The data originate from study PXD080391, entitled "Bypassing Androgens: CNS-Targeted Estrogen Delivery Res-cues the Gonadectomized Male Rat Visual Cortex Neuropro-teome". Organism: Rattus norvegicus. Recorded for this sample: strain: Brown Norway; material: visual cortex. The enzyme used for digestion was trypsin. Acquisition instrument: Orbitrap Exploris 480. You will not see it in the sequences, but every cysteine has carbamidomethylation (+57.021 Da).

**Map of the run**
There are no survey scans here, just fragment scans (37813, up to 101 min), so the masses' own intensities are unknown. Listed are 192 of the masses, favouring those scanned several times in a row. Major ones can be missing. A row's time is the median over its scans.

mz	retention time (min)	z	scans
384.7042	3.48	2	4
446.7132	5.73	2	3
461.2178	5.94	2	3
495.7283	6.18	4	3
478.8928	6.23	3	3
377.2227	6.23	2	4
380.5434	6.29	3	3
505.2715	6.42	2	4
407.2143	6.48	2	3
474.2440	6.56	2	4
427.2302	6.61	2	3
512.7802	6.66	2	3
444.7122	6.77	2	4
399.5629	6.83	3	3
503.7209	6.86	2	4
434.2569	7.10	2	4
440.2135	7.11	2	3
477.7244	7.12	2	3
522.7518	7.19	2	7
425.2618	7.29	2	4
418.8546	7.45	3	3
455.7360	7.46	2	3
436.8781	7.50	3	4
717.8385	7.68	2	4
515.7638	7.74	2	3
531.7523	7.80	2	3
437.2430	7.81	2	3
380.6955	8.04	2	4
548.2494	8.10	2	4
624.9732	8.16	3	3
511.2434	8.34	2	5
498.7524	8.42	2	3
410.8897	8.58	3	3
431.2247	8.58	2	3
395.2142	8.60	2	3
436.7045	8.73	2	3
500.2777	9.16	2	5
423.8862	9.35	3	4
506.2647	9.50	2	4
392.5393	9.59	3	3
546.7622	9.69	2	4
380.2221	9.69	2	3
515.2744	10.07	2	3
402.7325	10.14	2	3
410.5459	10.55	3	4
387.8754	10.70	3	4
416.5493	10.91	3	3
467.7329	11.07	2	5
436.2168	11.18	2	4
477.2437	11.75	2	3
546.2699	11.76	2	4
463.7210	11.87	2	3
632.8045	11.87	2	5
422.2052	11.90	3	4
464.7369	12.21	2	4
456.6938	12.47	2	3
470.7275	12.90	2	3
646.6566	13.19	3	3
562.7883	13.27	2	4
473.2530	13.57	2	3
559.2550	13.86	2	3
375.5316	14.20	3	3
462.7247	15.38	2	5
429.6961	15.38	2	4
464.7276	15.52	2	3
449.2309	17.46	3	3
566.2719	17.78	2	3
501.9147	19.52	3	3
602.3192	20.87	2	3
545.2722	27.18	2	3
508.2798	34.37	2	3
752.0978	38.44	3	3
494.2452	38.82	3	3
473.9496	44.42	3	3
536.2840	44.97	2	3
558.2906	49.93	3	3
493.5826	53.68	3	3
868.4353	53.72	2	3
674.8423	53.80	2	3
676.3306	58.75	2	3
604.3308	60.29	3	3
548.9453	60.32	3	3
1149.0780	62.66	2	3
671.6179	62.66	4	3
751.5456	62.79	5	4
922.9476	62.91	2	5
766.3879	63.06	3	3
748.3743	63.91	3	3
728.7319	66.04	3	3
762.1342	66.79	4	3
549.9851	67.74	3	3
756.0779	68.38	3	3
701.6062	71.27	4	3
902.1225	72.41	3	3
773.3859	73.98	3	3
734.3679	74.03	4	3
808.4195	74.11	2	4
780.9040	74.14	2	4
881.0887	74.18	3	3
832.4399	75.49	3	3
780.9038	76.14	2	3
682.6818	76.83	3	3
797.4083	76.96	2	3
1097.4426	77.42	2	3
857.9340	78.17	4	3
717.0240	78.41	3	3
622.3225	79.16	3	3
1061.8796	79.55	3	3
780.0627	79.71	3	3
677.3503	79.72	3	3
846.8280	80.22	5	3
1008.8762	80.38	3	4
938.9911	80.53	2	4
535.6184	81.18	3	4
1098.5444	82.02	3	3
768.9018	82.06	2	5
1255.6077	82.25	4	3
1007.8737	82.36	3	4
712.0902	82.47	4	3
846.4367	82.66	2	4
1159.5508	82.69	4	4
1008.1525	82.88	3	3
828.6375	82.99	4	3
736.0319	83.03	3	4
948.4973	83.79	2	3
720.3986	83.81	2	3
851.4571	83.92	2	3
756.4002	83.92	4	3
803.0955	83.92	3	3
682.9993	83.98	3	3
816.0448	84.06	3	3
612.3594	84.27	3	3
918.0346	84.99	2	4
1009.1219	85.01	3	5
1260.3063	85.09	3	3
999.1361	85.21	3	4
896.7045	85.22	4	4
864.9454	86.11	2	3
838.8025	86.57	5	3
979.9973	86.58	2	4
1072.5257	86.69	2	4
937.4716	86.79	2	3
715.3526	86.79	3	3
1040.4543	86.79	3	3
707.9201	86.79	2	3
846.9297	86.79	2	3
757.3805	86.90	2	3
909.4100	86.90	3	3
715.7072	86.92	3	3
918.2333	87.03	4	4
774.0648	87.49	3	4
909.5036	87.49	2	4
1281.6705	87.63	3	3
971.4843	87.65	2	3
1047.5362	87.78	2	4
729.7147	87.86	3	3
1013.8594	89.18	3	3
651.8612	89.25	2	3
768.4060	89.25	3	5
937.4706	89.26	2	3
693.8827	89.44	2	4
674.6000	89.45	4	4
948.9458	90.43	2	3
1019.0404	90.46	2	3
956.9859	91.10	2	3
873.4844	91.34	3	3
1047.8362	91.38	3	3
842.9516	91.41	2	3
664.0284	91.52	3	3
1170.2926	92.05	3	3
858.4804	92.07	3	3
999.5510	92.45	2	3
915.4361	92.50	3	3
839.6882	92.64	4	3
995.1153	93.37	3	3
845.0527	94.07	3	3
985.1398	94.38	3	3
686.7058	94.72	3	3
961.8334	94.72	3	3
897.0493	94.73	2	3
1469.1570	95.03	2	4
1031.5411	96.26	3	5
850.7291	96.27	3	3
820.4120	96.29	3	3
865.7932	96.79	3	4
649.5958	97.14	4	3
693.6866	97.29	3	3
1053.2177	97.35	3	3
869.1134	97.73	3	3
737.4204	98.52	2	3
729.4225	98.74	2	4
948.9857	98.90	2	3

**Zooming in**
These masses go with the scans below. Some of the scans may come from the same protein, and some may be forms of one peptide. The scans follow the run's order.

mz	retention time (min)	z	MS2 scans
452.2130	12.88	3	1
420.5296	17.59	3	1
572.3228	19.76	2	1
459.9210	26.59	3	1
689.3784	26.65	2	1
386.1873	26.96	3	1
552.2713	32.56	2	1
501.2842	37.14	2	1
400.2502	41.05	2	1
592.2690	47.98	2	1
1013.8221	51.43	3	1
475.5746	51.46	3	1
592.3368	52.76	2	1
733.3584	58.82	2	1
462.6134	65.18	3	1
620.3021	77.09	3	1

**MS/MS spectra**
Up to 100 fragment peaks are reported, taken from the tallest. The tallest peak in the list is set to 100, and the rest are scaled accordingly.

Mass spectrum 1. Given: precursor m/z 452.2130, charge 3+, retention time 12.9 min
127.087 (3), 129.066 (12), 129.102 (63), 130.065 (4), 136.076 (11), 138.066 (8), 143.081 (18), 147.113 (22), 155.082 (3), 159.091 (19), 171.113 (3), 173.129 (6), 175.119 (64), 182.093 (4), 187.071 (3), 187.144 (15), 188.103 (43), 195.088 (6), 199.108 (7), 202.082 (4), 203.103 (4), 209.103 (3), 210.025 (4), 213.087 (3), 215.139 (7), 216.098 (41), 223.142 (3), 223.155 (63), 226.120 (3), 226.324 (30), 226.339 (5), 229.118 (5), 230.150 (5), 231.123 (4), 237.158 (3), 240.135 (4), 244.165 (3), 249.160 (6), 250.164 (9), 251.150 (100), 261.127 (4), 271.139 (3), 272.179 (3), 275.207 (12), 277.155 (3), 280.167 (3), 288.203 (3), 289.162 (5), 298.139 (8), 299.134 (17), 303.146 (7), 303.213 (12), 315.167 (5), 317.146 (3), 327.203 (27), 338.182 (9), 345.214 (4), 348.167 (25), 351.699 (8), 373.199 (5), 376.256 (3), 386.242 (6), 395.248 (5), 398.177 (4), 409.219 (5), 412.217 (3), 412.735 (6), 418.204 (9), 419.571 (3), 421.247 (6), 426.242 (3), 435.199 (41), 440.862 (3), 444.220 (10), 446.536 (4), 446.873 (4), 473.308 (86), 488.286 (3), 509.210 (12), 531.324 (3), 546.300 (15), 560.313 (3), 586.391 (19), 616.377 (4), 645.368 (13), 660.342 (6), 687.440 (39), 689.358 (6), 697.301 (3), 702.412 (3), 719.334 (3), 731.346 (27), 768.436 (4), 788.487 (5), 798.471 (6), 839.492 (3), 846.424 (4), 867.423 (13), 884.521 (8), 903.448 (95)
Leading candidate: HGEGQWNKENR
Posterior probability: 0.90
Source protein: Phosphoglycerate mutase (Bpgm, Q7TP58)
Annotated peaks:
159.09,immonium W
175.12,y1
195.09,b2
289.16,y2
418.20,y3
446.54,precursor-NH3+++
446.87,precursor-NH3+++ iso1
509.21,b5
546.30,y4
660.34,y5
846.42,y6

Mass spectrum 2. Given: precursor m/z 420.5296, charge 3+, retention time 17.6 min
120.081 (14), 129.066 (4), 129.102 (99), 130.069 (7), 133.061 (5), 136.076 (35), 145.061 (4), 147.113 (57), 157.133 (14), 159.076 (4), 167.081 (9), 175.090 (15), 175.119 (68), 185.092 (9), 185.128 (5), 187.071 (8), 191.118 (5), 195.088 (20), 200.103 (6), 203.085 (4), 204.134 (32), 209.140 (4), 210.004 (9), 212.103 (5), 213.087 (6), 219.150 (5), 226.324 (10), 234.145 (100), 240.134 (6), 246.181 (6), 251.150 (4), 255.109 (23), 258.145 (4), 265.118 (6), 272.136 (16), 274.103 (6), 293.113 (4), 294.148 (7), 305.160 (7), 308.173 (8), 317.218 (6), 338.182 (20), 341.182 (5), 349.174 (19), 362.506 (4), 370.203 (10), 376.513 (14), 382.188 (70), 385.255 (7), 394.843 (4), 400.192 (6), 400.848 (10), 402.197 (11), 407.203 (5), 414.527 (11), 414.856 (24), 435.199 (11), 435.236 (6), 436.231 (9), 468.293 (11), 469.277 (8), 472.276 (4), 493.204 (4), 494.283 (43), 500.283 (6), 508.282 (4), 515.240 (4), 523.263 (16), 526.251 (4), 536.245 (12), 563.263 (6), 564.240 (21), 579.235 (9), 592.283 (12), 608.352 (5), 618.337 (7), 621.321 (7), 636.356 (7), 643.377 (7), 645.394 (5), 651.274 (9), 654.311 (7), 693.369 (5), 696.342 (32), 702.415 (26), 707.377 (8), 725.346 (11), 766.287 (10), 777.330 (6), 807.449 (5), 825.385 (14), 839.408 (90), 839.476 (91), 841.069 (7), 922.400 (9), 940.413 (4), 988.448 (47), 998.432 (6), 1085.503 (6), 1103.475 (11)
Leading candidate: DRYESDRYR
Posterior probability: 0.99
Source protein: Eukaryotic translation initiation factor 4B (Eif4b, Q5RKG9)
Annotated peaks:
136.08,immonium Y
175.12,y1
255.11,b2-NH3
272.14,b2
305.16,y4++
338.18,y2
382.19,y8+++
407.20,a3
414.53,precursor-H2O+++
414.86,precursor-NH3+++
435.20,b3
494.28,y3
536.25,a4
564.24,b4
592.28,y4-NH3
651.27,b5
696.34,y5
825.39,y6
922.40,b7
988.45,y7
Further peaks fit a co-eluting peptide: HGLQSLGK, 2+, precursor 420.24. Ions: y1 147.11, b2 195.09, y2 204.13, b3 308.17, y3 317.22, b4 436.23, b5 523.26, y6 645.39, b7 693.37, y7 702.42

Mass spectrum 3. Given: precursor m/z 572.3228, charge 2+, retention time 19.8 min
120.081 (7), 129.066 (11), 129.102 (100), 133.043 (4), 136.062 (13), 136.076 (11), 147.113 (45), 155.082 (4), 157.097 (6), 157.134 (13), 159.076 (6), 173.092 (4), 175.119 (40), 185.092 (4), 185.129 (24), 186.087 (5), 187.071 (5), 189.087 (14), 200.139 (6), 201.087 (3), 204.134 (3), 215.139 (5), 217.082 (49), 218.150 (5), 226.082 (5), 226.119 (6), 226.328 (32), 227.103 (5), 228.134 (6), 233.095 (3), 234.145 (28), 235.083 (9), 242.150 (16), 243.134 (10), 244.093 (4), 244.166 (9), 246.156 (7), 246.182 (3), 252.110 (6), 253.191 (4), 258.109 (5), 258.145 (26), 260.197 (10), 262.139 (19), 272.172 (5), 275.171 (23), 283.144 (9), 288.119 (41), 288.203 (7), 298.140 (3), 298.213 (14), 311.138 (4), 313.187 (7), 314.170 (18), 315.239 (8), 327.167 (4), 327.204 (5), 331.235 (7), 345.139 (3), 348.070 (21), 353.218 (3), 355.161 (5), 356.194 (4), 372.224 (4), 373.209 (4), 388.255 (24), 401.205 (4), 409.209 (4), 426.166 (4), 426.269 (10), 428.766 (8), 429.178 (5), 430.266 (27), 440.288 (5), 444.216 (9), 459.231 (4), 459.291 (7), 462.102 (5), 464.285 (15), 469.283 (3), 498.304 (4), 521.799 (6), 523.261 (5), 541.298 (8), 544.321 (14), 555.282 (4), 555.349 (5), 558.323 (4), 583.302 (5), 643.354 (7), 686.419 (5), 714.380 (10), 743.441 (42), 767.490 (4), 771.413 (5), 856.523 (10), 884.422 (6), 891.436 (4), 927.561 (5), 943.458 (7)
Leading candidate: TDALGKQPVSK
Posterior probability: 0.99
Source protein: ATP synthase mitochondrial F1 complex assembly factor 1 (Predicted), isoform CRA_a (Atpaf1, A6JZ48)
Annotated peaks:
129.10,y1-H2O
147.11,y1
189.09,a2
217.08,b2
234.15,y2
242.15,ALG internal
288.12,b3
372.22,y7++
373.21,a4
401.21,b4
428.77,y8++
430.27,y4
464.29,y9++
521.80,y10++
541.30,y5-NH3
558.32,y5
686.42,y6
714.38,b7
743.44,y7
856.52,y8
927.56,y9

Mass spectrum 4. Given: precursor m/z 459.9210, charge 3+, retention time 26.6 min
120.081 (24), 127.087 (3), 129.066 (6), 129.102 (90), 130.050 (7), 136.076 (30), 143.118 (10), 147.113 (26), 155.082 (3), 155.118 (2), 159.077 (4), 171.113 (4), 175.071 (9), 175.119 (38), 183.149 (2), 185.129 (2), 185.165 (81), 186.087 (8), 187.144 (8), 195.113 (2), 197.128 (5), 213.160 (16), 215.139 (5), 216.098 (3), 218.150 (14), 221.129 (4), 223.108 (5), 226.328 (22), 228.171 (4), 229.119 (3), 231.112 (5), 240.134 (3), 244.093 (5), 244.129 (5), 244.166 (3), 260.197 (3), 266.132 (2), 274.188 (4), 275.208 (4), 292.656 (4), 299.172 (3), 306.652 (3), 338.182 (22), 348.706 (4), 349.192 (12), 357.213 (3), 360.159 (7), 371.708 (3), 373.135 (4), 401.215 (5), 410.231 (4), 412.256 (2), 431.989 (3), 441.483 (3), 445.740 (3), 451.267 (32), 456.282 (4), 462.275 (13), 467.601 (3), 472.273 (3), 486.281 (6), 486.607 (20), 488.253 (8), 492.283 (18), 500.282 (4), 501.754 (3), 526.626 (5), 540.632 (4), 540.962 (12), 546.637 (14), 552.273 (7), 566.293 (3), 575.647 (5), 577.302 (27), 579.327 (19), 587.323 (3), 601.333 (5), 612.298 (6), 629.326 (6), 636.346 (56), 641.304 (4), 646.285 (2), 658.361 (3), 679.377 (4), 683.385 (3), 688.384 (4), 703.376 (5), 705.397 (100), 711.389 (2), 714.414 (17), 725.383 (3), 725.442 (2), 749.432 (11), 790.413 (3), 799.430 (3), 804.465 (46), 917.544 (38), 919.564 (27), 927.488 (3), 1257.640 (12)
Leading candidate: KKNEELGQLYR
Posterior probability: 0.99
Source protein: Pyridoxine-5'-phosphate oxidase (Pnpo, O88794)
Annotated peaks:
129.10,b2++
136.08,immonium Y
175.12,y1
299.17,LGQ internal
306.65,b5-NH3++
338.18,y2
371.71,b6++
373.14,NEE internal
412.26,LGQL internal
451.27,y3
500.28,b4
552.27,y9-H2O++
579.33,y4
601.33,a5
612.30,b5-NH3
629.33,b5
636.35,y5
725.38,b6-NH3
749.43,y6
799.43,b7
927.49,b8
Further peaks fit a co-eluting peptide: IVKDLMAK, 2+, precursor 459.28. Ions: y1 147.11, b2 213.16, y2 218.15, y3 349.19, b4 456.28, y4 462.28, y5 577.30, y6 705.40, y7 804.47

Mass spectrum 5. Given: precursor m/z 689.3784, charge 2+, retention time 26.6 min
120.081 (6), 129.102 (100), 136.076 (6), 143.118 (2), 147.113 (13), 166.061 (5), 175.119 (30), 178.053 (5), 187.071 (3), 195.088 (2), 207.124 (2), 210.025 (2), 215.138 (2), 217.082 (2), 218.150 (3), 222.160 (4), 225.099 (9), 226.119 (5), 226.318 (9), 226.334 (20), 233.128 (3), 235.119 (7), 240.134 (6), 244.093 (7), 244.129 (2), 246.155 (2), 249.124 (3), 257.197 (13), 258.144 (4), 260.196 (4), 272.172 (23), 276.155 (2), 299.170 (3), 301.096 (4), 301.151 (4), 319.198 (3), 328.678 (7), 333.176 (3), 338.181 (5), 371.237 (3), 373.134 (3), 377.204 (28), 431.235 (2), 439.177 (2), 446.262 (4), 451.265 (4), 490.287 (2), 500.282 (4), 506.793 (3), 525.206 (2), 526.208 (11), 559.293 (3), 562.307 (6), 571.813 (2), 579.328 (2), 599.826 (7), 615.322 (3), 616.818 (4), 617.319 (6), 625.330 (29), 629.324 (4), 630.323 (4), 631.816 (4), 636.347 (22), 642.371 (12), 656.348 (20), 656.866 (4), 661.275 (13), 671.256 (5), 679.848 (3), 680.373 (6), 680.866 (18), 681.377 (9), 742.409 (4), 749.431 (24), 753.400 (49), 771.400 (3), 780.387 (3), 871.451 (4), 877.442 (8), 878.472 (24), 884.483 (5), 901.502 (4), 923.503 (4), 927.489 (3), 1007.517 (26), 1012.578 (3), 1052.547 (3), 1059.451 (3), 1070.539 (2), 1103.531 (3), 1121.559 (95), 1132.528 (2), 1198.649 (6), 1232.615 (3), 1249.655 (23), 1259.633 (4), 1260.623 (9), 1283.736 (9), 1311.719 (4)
The same neutral mass as scan 4, at another charge and at about the same time. The peaks in common include that scan's b5, b8, y1, y2, y3, y4, y5 and y6.
Leading candidate: KKNEELGQLYR
Posterior probability: 0.99
Source protein: Pyridoxine-5'-phosphate oxidase (Pnpo, O88794)
Annotated peaks:
136.08,immonium Y
175.12,y1
257.20,b2
299.17,LGQ internal
338.18,y2
371.24,b3
373.13,NEE internal
451.27,y3
500.28,b4
579.33,y4
616.82,y10-NH3++
625.33,y10++
629.32,b5
636.35,y5
680.37,precursor-H2O++
680.87,precursor-NH3++
742.41,b6
749.43,y6
878.47,y7
927.49,b8
1007.52,y8
1121.56,y9
1249.66,y10

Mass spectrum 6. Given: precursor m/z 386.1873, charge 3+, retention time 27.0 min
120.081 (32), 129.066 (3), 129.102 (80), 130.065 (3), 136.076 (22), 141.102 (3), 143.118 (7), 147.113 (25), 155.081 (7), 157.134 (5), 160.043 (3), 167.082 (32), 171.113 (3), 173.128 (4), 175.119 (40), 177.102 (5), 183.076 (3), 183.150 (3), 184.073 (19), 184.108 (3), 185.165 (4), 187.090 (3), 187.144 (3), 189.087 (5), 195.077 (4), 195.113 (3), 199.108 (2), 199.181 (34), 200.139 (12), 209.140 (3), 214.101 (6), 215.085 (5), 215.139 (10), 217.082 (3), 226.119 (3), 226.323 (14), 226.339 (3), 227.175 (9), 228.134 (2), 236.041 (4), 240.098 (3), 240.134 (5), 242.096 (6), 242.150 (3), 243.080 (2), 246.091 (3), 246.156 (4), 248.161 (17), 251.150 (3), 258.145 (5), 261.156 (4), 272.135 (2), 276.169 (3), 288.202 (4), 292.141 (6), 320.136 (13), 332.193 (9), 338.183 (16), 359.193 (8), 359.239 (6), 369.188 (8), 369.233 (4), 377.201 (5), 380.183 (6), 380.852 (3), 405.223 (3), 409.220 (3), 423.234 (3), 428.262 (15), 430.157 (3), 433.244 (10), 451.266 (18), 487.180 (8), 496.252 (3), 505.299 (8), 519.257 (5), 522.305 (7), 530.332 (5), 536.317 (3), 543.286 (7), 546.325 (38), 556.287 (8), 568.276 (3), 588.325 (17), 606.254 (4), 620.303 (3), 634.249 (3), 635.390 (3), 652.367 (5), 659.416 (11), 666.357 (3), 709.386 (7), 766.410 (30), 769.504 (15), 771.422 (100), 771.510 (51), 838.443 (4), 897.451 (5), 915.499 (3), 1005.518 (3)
Leading candidate: QMMGGFKETK
Posterior probability: 0.99
Source protein: Protein kinase C and casein kinase substrate in neurons 2 protein (Pacsin2, Q9QY17)
Annotated peaks:
120.08,immonium F
129.10,y1-H2O
147.11,y1
242.10,b2-H2O
243.08,b2-NH3
248.16,y2
359.19,y3-H2O
377.20,y3
380.18,precursor-H2O+++
430.16,b4-H2O
487.18,b5-H2O
505.30,y4
634.25,b6-H2O
652.37,y5
709.39,y6
766.41,y7
897.45,y8

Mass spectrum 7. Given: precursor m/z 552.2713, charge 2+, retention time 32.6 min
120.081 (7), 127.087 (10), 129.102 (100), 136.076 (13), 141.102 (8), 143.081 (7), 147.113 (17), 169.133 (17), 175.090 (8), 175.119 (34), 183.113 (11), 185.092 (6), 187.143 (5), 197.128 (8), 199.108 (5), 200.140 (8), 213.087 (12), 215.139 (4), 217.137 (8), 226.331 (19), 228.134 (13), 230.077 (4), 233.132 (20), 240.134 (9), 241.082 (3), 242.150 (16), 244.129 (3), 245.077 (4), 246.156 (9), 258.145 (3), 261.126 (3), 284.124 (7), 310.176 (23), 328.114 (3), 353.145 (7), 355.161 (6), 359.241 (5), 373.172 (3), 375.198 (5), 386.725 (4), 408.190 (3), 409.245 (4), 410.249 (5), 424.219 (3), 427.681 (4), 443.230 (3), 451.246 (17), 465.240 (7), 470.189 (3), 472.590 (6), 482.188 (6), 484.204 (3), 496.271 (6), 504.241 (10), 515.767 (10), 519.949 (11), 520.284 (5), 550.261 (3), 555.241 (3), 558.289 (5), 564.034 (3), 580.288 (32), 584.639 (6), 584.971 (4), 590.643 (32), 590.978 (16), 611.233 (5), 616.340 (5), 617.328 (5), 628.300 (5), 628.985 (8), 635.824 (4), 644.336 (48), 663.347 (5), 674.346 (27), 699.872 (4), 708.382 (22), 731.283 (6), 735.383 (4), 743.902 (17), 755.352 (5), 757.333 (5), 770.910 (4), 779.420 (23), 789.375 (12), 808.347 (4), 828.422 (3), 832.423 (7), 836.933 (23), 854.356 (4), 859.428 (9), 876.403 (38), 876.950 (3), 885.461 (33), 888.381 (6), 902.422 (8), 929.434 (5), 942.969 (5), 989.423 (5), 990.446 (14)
Leading candidate: LNSDGLEEAR
Posterior probability: 0.99
Source protein: Phosphoglycerate mutase (Bpgm, Q7TP58)
Annotated peaks:
175.12,y1
200.14,a2
228.13,b2
246.16,y2
375.20,y3
470.19,b5-NH3
504.24,y4
617.33,y5
674.35,y6
789.38,y7
876.40,y8
990.45,y9

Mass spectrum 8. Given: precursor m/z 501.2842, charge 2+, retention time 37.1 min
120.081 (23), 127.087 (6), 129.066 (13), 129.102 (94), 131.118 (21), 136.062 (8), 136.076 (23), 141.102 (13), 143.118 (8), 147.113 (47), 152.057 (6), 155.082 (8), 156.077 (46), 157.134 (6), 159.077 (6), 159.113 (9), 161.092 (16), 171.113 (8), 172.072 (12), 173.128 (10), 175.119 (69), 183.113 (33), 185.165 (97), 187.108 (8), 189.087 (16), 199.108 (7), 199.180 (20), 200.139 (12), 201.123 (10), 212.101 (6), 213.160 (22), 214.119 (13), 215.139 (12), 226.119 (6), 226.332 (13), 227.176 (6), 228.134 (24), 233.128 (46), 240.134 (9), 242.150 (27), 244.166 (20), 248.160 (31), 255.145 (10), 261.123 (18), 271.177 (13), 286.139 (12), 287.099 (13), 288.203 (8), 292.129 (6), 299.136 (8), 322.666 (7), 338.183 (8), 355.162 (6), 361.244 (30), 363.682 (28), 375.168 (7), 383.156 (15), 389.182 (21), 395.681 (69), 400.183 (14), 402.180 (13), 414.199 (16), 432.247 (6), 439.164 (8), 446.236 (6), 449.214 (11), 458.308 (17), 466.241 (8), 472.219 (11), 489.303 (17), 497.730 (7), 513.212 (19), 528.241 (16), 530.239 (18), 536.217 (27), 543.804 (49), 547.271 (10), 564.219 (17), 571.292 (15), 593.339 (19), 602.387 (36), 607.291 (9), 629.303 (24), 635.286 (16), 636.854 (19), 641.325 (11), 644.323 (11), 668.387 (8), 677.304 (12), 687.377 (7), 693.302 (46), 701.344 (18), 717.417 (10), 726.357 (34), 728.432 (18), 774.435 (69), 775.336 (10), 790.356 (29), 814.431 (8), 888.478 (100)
Leading candidate: INGDLQITK
Posterior probability: 0.99
Source protein: Galectin (Lgalsl, B4F7A3)
Annotated peaks:
129.10,y1-H2O
147.11,y1
200.14,a2
228.13,b2
248.16,y2
286.14,GDL internal
287.10,NGD internal
361.24,y3
383.16,b4-NH3
400.18,b4
414.20,GDLQ internal
489.30,y4
602.39,y5
641.33,b6
717.42,y6
774.44,y7
888.48,y8

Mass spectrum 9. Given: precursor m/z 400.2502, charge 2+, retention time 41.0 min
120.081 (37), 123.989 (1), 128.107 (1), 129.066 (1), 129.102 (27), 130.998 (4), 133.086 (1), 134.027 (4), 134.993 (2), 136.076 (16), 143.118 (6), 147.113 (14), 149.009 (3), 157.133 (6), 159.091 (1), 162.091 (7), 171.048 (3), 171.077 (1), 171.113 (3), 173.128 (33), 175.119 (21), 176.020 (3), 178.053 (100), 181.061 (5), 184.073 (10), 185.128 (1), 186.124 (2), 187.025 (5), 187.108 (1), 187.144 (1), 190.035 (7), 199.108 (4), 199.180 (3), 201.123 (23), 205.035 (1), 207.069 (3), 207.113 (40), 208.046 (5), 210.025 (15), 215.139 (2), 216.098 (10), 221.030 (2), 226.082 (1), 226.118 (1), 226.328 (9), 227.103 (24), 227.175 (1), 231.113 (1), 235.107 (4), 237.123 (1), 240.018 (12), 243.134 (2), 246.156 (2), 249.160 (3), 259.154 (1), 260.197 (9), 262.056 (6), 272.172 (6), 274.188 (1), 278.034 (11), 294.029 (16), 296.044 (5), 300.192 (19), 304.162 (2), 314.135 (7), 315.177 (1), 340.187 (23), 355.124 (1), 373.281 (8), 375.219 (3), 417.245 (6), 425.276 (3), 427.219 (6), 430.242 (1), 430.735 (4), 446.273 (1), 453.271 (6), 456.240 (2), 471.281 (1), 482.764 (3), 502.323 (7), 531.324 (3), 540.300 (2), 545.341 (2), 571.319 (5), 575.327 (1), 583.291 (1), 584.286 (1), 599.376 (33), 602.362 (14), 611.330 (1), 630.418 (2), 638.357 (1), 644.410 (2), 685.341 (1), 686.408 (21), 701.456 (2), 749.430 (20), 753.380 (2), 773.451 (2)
Leading candidate: ISPEILK
Posterior probability: 0.70
Lower-ranked matches: LSPELLK (confidence 0.30)
Leucine and isoleucine cannot be told apart here.
Source protein: Phosphoglycerate mutase (Bpgm, Q7TP58)
Annotated peaks, taking the likeliest candidate:
129.10,y1-H2O
147.11,y1
173.13,a2
201.12,b2
260.20,y2
300.19,y5++
314.14,SPE internal
340.19,PEI internal
373.28,y3
427.22,b4
453.27,PEIL internal
502.32,y4
540.30,b5
599.38,y5
686.41,y6
Further peaks fit a co-eluting peptide: SFSQFGKLER, 3+, precursor 400.21. Ions: y1 175.12, b2 235.11, y2 304.16, y3 417.25, y4 545.34, y5 602.36, y6 749.43

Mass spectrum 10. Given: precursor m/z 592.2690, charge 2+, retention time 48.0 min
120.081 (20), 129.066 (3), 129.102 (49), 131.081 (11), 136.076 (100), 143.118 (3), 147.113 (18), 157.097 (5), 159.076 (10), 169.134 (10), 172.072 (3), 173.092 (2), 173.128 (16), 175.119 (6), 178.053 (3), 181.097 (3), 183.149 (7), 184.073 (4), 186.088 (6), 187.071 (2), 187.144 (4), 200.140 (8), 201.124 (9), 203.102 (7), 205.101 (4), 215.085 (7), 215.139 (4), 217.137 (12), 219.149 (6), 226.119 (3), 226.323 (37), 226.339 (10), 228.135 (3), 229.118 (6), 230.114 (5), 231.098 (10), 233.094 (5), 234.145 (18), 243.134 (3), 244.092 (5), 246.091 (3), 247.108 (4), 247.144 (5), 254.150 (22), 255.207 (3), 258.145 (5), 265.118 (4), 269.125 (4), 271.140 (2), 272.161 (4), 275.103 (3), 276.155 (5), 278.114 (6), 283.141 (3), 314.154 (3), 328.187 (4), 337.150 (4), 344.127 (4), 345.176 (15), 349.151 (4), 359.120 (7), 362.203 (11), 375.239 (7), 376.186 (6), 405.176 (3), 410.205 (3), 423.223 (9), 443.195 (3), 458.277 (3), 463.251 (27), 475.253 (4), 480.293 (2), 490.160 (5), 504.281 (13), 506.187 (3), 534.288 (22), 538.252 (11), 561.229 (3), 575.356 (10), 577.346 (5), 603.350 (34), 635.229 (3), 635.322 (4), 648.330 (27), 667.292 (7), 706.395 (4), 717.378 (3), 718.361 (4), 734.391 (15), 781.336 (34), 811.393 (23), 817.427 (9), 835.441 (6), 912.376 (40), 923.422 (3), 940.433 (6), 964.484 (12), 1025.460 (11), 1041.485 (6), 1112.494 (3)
Leading candidate: ASLMNEDFEK
Posterior probability: 0.99
Source protein: Protein kinase C and casein kinase substrate in neurons 2 protein (Pacsin2, Q9QY17)
Annotated peaks:
120.08,immonium F
129.10,y1-H2O
131.08,a2
147.11,y1
159.08,b2
254.15,b3-H2O
258.15,y2-H2O
272.16,b3
276.16,y2
359.12,NED internal
423.22,y3
490.16,MNED internal
506.19,NEDF internal
538.25,y4
667.29,y5
781.34,y6
912.38,y7
1025.46,y8
1112.49,y9
Further peaks fit a co-eluting peptide: KFVEVMTEYNATQSK, 3+, precursor 592.29. Ions: y2 234.15, y3 362.20, b3 375.24, y4 463.25, b4 504.28, y5 534.29, b5 603.35, y6 648.33, b6 734.39, y7 811.39, b7 835.44, y8 940.43, b8 964.48, y9 1041.49

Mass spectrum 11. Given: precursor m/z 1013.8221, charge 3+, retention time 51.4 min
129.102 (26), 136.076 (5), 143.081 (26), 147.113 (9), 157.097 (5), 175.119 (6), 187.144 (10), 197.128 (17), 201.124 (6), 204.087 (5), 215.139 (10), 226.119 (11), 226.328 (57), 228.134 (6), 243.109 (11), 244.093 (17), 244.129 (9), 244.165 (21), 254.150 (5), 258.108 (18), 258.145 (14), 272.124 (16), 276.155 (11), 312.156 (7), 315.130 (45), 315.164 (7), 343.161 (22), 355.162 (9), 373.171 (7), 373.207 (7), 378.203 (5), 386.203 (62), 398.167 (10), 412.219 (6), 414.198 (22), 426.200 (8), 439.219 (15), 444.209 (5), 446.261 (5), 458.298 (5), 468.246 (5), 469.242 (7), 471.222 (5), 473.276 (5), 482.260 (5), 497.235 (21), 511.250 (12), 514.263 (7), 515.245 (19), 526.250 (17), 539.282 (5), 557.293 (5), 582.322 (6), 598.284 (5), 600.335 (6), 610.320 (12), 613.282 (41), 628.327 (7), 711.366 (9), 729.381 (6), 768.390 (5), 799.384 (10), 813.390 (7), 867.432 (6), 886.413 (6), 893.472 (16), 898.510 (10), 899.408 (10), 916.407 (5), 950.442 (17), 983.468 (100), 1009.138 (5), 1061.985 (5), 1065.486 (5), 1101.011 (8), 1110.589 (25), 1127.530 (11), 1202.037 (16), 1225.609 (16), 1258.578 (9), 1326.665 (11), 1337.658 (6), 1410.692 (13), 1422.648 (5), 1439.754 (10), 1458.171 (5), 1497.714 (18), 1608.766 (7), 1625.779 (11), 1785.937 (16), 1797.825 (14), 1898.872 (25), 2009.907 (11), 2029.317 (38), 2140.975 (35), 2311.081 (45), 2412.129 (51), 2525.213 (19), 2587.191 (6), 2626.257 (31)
Leading candidate: AADGVTLTGINQTGDQSGQNKPSSVSSYEK
Posterior probability: 0.99
Source protein: a variant or close relative of Protein kinase C and casein kinase substrate in neurons 2 protein (Pacsin2, Q9QY17)
Annotated peaks:
129.10,y1-H2O
136.08,immonium Y
143.08,b2
147.11,y1
157.10,GV internal
187.14,TL-CO internal
197.13,TL-H2O internal
201.12,VT internal
215.14,TL internal
228.13,IN internal
243.11,NQ internal
244.09,DQ internal
258.11,b3
258.15,y2-H2O
272.12,DGV internal
276.16,y2
315.13,b4
343.16,ADGV internal
373.17,DGVT internal
373.21,TLTG internal
386.20,a5
414.20,b5
439.22,y3
497.24,b6-H2O
515.25,b6
526.25,y4
600.34,a7
610.32,b7-H2O
613.28,y5
628.33,b7
711.37,b8-H2O
729.38,b8
768.39,b9-H2O
799.38,y7
813.39,y15++
886.41,y8
899.41,y17++
983.47,y9
1061.99,y20-H2O++
1127.53,y21++
1225.61,y11
1410.69,y13
1497.71,y14
1625.78,y15
1797.83,y17
1898.87,y18
2009.91,y19-NH3
2140.98,y20
2311.08,y22
2412.13,y23
2525.21,y24
2626.26,y25

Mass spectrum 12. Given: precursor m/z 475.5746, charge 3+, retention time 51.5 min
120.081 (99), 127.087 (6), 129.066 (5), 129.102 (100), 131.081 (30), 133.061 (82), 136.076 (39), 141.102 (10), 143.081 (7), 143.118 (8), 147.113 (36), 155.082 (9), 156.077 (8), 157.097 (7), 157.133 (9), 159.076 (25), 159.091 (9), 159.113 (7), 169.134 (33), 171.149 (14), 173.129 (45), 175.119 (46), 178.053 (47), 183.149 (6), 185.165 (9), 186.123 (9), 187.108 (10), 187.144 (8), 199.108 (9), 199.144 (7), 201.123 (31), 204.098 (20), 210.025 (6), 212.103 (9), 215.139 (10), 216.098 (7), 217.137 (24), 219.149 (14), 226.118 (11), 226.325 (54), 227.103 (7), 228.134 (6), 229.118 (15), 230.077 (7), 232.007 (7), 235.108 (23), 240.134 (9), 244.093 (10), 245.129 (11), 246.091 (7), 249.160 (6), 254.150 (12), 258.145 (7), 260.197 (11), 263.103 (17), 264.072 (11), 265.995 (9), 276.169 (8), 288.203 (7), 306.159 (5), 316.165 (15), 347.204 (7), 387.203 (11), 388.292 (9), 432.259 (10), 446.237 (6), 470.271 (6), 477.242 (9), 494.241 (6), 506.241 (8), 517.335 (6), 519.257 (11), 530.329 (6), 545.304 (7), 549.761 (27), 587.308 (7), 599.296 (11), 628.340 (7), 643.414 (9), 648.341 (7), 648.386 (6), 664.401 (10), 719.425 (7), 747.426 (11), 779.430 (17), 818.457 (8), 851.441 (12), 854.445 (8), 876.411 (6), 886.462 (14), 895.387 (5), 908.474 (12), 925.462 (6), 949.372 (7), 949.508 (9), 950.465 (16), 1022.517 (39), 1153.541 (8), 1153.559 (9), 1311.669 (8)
Compared with scan 10, this peptide measures about 241.18 Da heavier. Shared peaks include scan 10's b2 and y1. Moved by the same mass: scan 10's y2 to 517.34 (y4 here), y3 to 664.40 (y5 here), y4 to 779.43 (y6 here), y5 to 908.47 (y7 here), y6 to 1022.52 (y8 here).
Leading candidate: ASLMNEDFEKIK
Posterior probability: 0.99
Source protein: Protein kinase C and casein kinase substrate in neurons 2 protein (Pacsin2, Q9QY17)
Annotated peaks:
120.08,immonium F
129.10,y1-H2O
131.08,a2
147.11,y1
159.08,b2
254.15,b3-H2O
260.20,y2
388.29,y3
517.34,y4
664.40,y5
779.43,y6
908.47,y7
1022.52,y8
1153.56,y9

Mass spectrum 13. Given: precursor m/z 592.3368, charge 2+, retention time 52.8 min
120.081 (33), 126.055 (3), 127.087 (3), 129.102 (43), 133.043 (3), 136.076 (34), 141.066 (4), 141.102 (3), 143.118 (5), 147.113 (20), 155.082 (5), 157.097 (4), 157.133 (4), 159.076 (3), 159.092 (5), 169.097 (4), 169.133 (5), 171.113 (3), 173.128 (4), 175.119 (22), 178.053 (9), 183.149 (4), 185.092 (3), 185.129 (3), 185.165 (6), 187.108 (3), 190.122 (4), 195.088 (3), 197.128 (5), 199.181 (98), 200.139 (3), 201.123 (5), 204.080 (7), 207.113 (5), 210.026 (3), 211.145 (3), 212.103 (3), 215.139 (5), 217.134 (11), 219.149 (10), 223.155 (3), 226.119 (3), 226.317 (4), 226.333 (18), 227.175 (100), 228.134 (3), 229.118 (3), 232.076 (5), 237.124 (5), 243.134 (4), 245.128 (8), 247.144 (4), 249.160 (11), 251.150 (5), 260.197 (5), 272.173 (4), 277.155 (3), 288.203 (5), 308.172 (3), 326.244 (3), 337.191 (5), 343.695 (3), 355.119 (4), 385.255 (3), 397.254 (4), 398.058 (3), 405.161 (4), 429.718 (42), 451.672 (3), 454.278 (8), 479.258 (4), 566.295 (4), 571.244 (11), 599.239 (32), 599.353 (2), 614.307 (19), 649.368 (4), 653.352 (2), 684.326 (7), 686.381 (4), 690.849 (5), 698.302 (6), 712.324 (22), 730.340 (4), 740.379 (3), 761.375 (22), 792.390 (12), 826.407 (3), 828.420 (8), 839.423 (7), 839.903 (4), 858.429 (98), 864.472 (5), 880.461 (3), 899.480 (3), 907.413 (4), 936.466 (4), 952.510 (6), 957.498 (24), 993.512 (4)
Leading candidate: LIVPFCGHIK
Posterior probability: 0.99
Source protein: Galectin (Lgalsl, B4F7A3)
Annotated peaks:
120.08,immonium F
129.10,y1-H2O
133.04,immonium C(cam)
147.11,y1
169.13,VP-CO internal
195.09,GH internal
197.13,VP internal
199.18,a2
217.13,PF-CO internal
223.16,HI-CO internal
227.18,b2
245.13,PF internal
251.15,HI internal
260.20,y2
308.17,GHI internal
326.24,b3
355.12,CGH internal
397.25,y3
405.16,PFC internal
429.72,y7++
454.28,y4
599.24,PFCGH internal
614.31,y5
712.32,PFCGHI internal
761.38,y6
858.43,y7
957.50,y8

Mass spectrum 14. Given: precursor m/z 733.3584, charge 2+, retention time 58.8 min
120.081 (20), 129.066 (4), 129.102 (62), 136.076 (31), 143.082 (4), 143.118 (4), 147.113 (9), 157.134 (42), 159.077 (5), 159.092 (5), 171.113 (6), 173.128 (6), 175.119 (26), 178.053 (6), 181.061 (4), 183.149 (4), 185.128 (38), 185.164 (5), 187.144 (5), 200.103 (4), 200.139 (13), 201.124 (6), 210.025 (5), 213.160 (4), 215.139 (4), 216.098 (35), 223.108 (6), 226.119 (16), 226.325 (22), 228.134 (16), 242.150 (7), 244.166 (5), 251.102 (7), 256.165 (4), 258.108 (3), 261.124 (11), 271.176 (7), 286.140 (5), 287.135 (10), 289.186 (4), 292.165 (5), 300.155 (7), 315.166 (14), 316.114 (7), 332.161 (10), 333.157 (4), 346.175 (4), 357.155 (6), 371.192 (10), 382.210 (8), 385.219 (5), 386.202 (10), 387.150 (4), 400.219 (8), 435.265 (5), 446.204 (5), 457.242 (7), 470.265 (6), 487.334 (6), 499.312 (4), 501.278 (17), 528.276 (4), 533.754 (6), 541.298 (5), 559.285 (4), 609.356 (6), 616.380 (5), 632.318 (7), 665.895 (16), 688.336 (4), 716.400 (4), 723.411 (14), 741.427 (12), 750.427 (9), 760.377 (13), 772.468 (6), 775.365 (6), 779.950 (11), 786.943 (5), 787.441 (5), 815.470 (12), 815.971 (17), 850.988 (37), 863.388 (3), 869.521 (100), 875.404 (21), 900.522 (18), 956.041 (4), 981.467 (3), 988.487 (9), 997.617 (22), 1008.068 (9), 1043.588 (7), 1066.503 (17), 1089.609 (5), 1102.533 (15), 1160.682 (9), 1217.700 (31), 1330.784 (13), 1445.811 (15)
Leading candidate: YSINIDQMPQTR
Posterior probability: 0.90
Source protein: Adhesion G protein-coupled receptor B1 (Adgrb1, C0HL12)
Annotated peaks:
136.08,immonium Y
175.12,y1
223.11,a2
251.10,b2
346.18,b3-H2O
501.28,y4
632.32,y5
688.34,b6-H2O
760.38,y6
875.40,y7
988.49,y8
1102.53,y9
Further peaks fit a co-eluting peptide: IASQVAALDLGYKPGVEAIRK, 3+, precursor 733.75. Ions: y1 147.11, b2 185.13, b4 400.22, y4 487.33, y5 616.38, y7 772.47, y8 869.52, y9 997.62, y10 1160.68, y11 1217.70, y12 1330.78, y13 1445.81

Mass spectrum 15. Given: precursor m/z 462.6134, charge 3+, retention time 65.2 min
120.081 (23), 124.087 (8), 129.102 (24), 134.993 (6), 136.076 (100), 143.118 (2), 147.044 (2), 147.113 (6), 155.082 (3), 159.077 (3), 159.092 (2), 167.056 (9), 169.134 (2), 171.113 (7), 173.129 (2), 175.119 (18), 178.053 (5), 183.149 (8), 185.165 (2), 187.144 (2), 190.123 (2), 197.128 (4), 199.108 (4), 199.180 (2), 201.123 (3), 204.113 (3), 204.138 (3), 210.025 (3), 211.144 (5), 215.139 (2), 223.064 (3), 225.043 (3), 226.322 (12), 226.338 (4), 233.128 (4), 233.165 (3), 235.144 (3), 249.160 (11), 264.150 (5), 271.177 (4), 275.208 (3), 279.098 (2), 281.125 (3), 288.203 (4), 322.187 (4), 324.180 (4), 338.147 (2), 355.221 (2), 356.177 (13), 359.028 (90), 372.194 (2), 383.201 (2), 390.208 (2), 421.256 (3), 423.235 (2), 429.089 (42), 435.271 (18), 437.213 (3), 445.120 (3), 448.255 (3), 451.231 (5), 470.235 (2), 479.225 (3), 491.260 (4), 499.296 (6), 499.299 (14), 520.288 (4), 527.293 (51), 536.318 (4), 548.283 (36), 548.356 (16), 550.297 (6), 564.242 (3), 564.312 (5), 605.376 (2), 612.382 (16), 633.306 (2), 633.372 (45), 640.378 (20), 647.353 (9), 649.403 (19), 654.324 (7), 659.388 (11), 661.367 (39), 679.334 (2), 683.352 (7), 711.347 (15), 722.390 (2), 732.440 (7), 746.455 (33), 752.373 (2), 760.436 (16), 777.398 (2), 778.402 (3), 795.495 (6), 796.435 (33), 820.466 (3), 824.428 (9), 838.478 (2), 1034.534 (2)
Leading candidate: LRQELPTLFLR
Posterior probability: 0.99
Source protein: Uncharacterized protein C6orf136 homolog (Q6MG12)
Annotated peaks:
120.08,immonium F
175.12,y1
264.15,b4++
271.18,y2-NH3
288.20,y2
435.27,y3
499.30,a4
527.29,b4
548.36,y4
612.38,a5
640.38,b5
649.40,y5
746.46,y6
820.47,b7-H2O
838.48,b7

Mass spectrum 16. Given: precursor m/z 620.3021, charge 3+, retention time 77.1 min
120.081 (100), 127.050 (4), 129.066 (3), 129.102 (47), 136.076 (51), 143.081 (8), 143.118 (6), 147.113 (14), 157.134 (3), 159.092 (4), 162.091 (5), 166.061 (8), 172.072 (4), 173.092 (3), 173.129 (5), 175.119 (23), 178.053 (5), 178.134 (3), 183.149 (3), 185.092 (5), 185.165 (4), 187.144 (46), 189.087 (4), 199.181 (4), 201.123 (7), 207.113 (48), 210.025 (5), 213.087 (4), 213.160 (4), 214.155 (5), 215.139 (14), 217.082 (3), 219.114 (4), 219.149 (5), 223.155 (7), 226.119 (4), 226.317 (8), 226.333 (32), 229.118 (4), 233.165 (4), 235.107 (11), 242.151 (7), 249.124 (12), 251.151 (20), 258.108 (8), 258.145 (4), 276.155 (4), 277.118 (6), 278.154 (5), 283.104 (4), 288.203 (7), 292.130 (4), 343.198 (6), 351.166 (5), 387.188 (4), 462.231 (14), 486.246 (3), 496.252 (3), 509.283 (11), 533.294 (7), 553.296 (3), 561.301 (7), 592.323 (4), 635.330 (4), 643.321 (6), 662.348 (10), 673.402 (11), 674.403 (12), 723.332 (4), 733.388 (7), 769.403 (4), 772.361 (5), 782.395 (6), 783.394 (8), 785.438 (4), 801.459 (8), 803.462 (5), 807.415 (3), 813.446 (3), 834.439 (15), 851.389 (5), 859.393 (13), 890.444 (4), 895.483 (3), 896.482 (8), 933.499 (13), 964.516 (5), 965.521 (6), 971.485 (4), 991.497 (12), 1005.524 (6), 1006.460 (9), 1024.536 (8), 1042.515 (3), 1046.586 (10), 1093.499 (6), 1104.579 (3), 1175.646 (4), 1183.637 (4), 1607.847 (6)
Leading candidate: GNQLQEFAAMLM[Oxidation]PHQK
Posterior probability: 0.85
Source protein: COP9 signalosome complex subunit 4 (Cops4, Q68FS2)
Annotated peaks:
120.08,immonium F
129.10,y1-H2O
147.11,y1
172.07,b2
258.15,y2-NH3
283.10,b3-NH3
486.25,y8++
509.28,y4
592.32,y5-CH4SO
769.40,y6
971.49,y8
1042.52,y9
Further peaks fit a co-eluting peptide: SFQEALHLVTATVGTER, 3+, precursor 620.33. Ions: y1 175.12, b2 235.11, y4 462.23, y5 561.30, y6 662.35, y7 733.39, y9 933.50, y10 1046.59, y11 1183.64

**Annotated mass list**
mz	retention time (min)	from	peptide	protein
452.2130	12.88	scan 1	HGEGQWNKENR	Bpgm
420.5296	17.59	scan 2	DRYESDRYR	Eif4b
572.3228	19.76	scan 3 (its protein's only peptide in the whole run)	TDALGKQPVSK	Atpaf1 (rests on one peptide)
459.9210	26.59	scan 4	KKNEELGQLYR	Pnpo
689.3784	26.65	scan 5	KKNEELGQLYR	Pnpo
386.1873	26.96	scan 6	QMMGGFKETK	Pacsin2
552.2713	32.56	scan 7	LNSDGLEEAR	Bpgm
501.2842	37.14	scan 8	INGDLQITK	Lgalsl
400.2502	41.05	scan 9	ISPEILK (I or L uncertain)	Bpgm
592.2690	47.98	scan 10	ASLMNEDFEK	Pacsin2
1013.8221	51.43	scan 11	AADGVTLTGINQTGDQSGQNKPSSVSSYEK	a variant or close relative of Pacsin2
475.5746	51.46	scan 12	ASLMNEDFEKIK	Pacsin2
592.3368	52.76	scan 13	LIVPFCGHIK	Lgalsl
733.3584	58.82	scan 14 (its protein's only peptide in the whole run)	YSINIDQMPQTR	Adgrb1 (rests on one peptide)
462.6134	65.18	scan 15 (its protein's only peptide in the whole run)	LRQELPTLFLR	Uncharacterized protein C6orf136 homolog (Q6MG12) (rests on one peptide)
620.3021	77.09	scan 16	GNQLQEFAAMLM[Oxidation]PHQK	Cops4

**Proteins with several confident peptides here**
- Scans 1, 7 and 9: 3 peptides of Phosphoglycerate mutase (Bpgm, Q7TP58). These scans cover residues 11-21, 30-39 and 173-179 of its 395 residues.
- Scans 6, 10, 11 and 12: 4 peptides of Protein kinase C and casein kinase substrate in neurons 2 protein (Pacsin2, Q9QY17) or of its close relatives.
- Scans 8 and 13: 2 peptides of Galectin (Lgalsl, B4F7A3). These scans cover residues 208-217 and 334-342 of its 344 residues.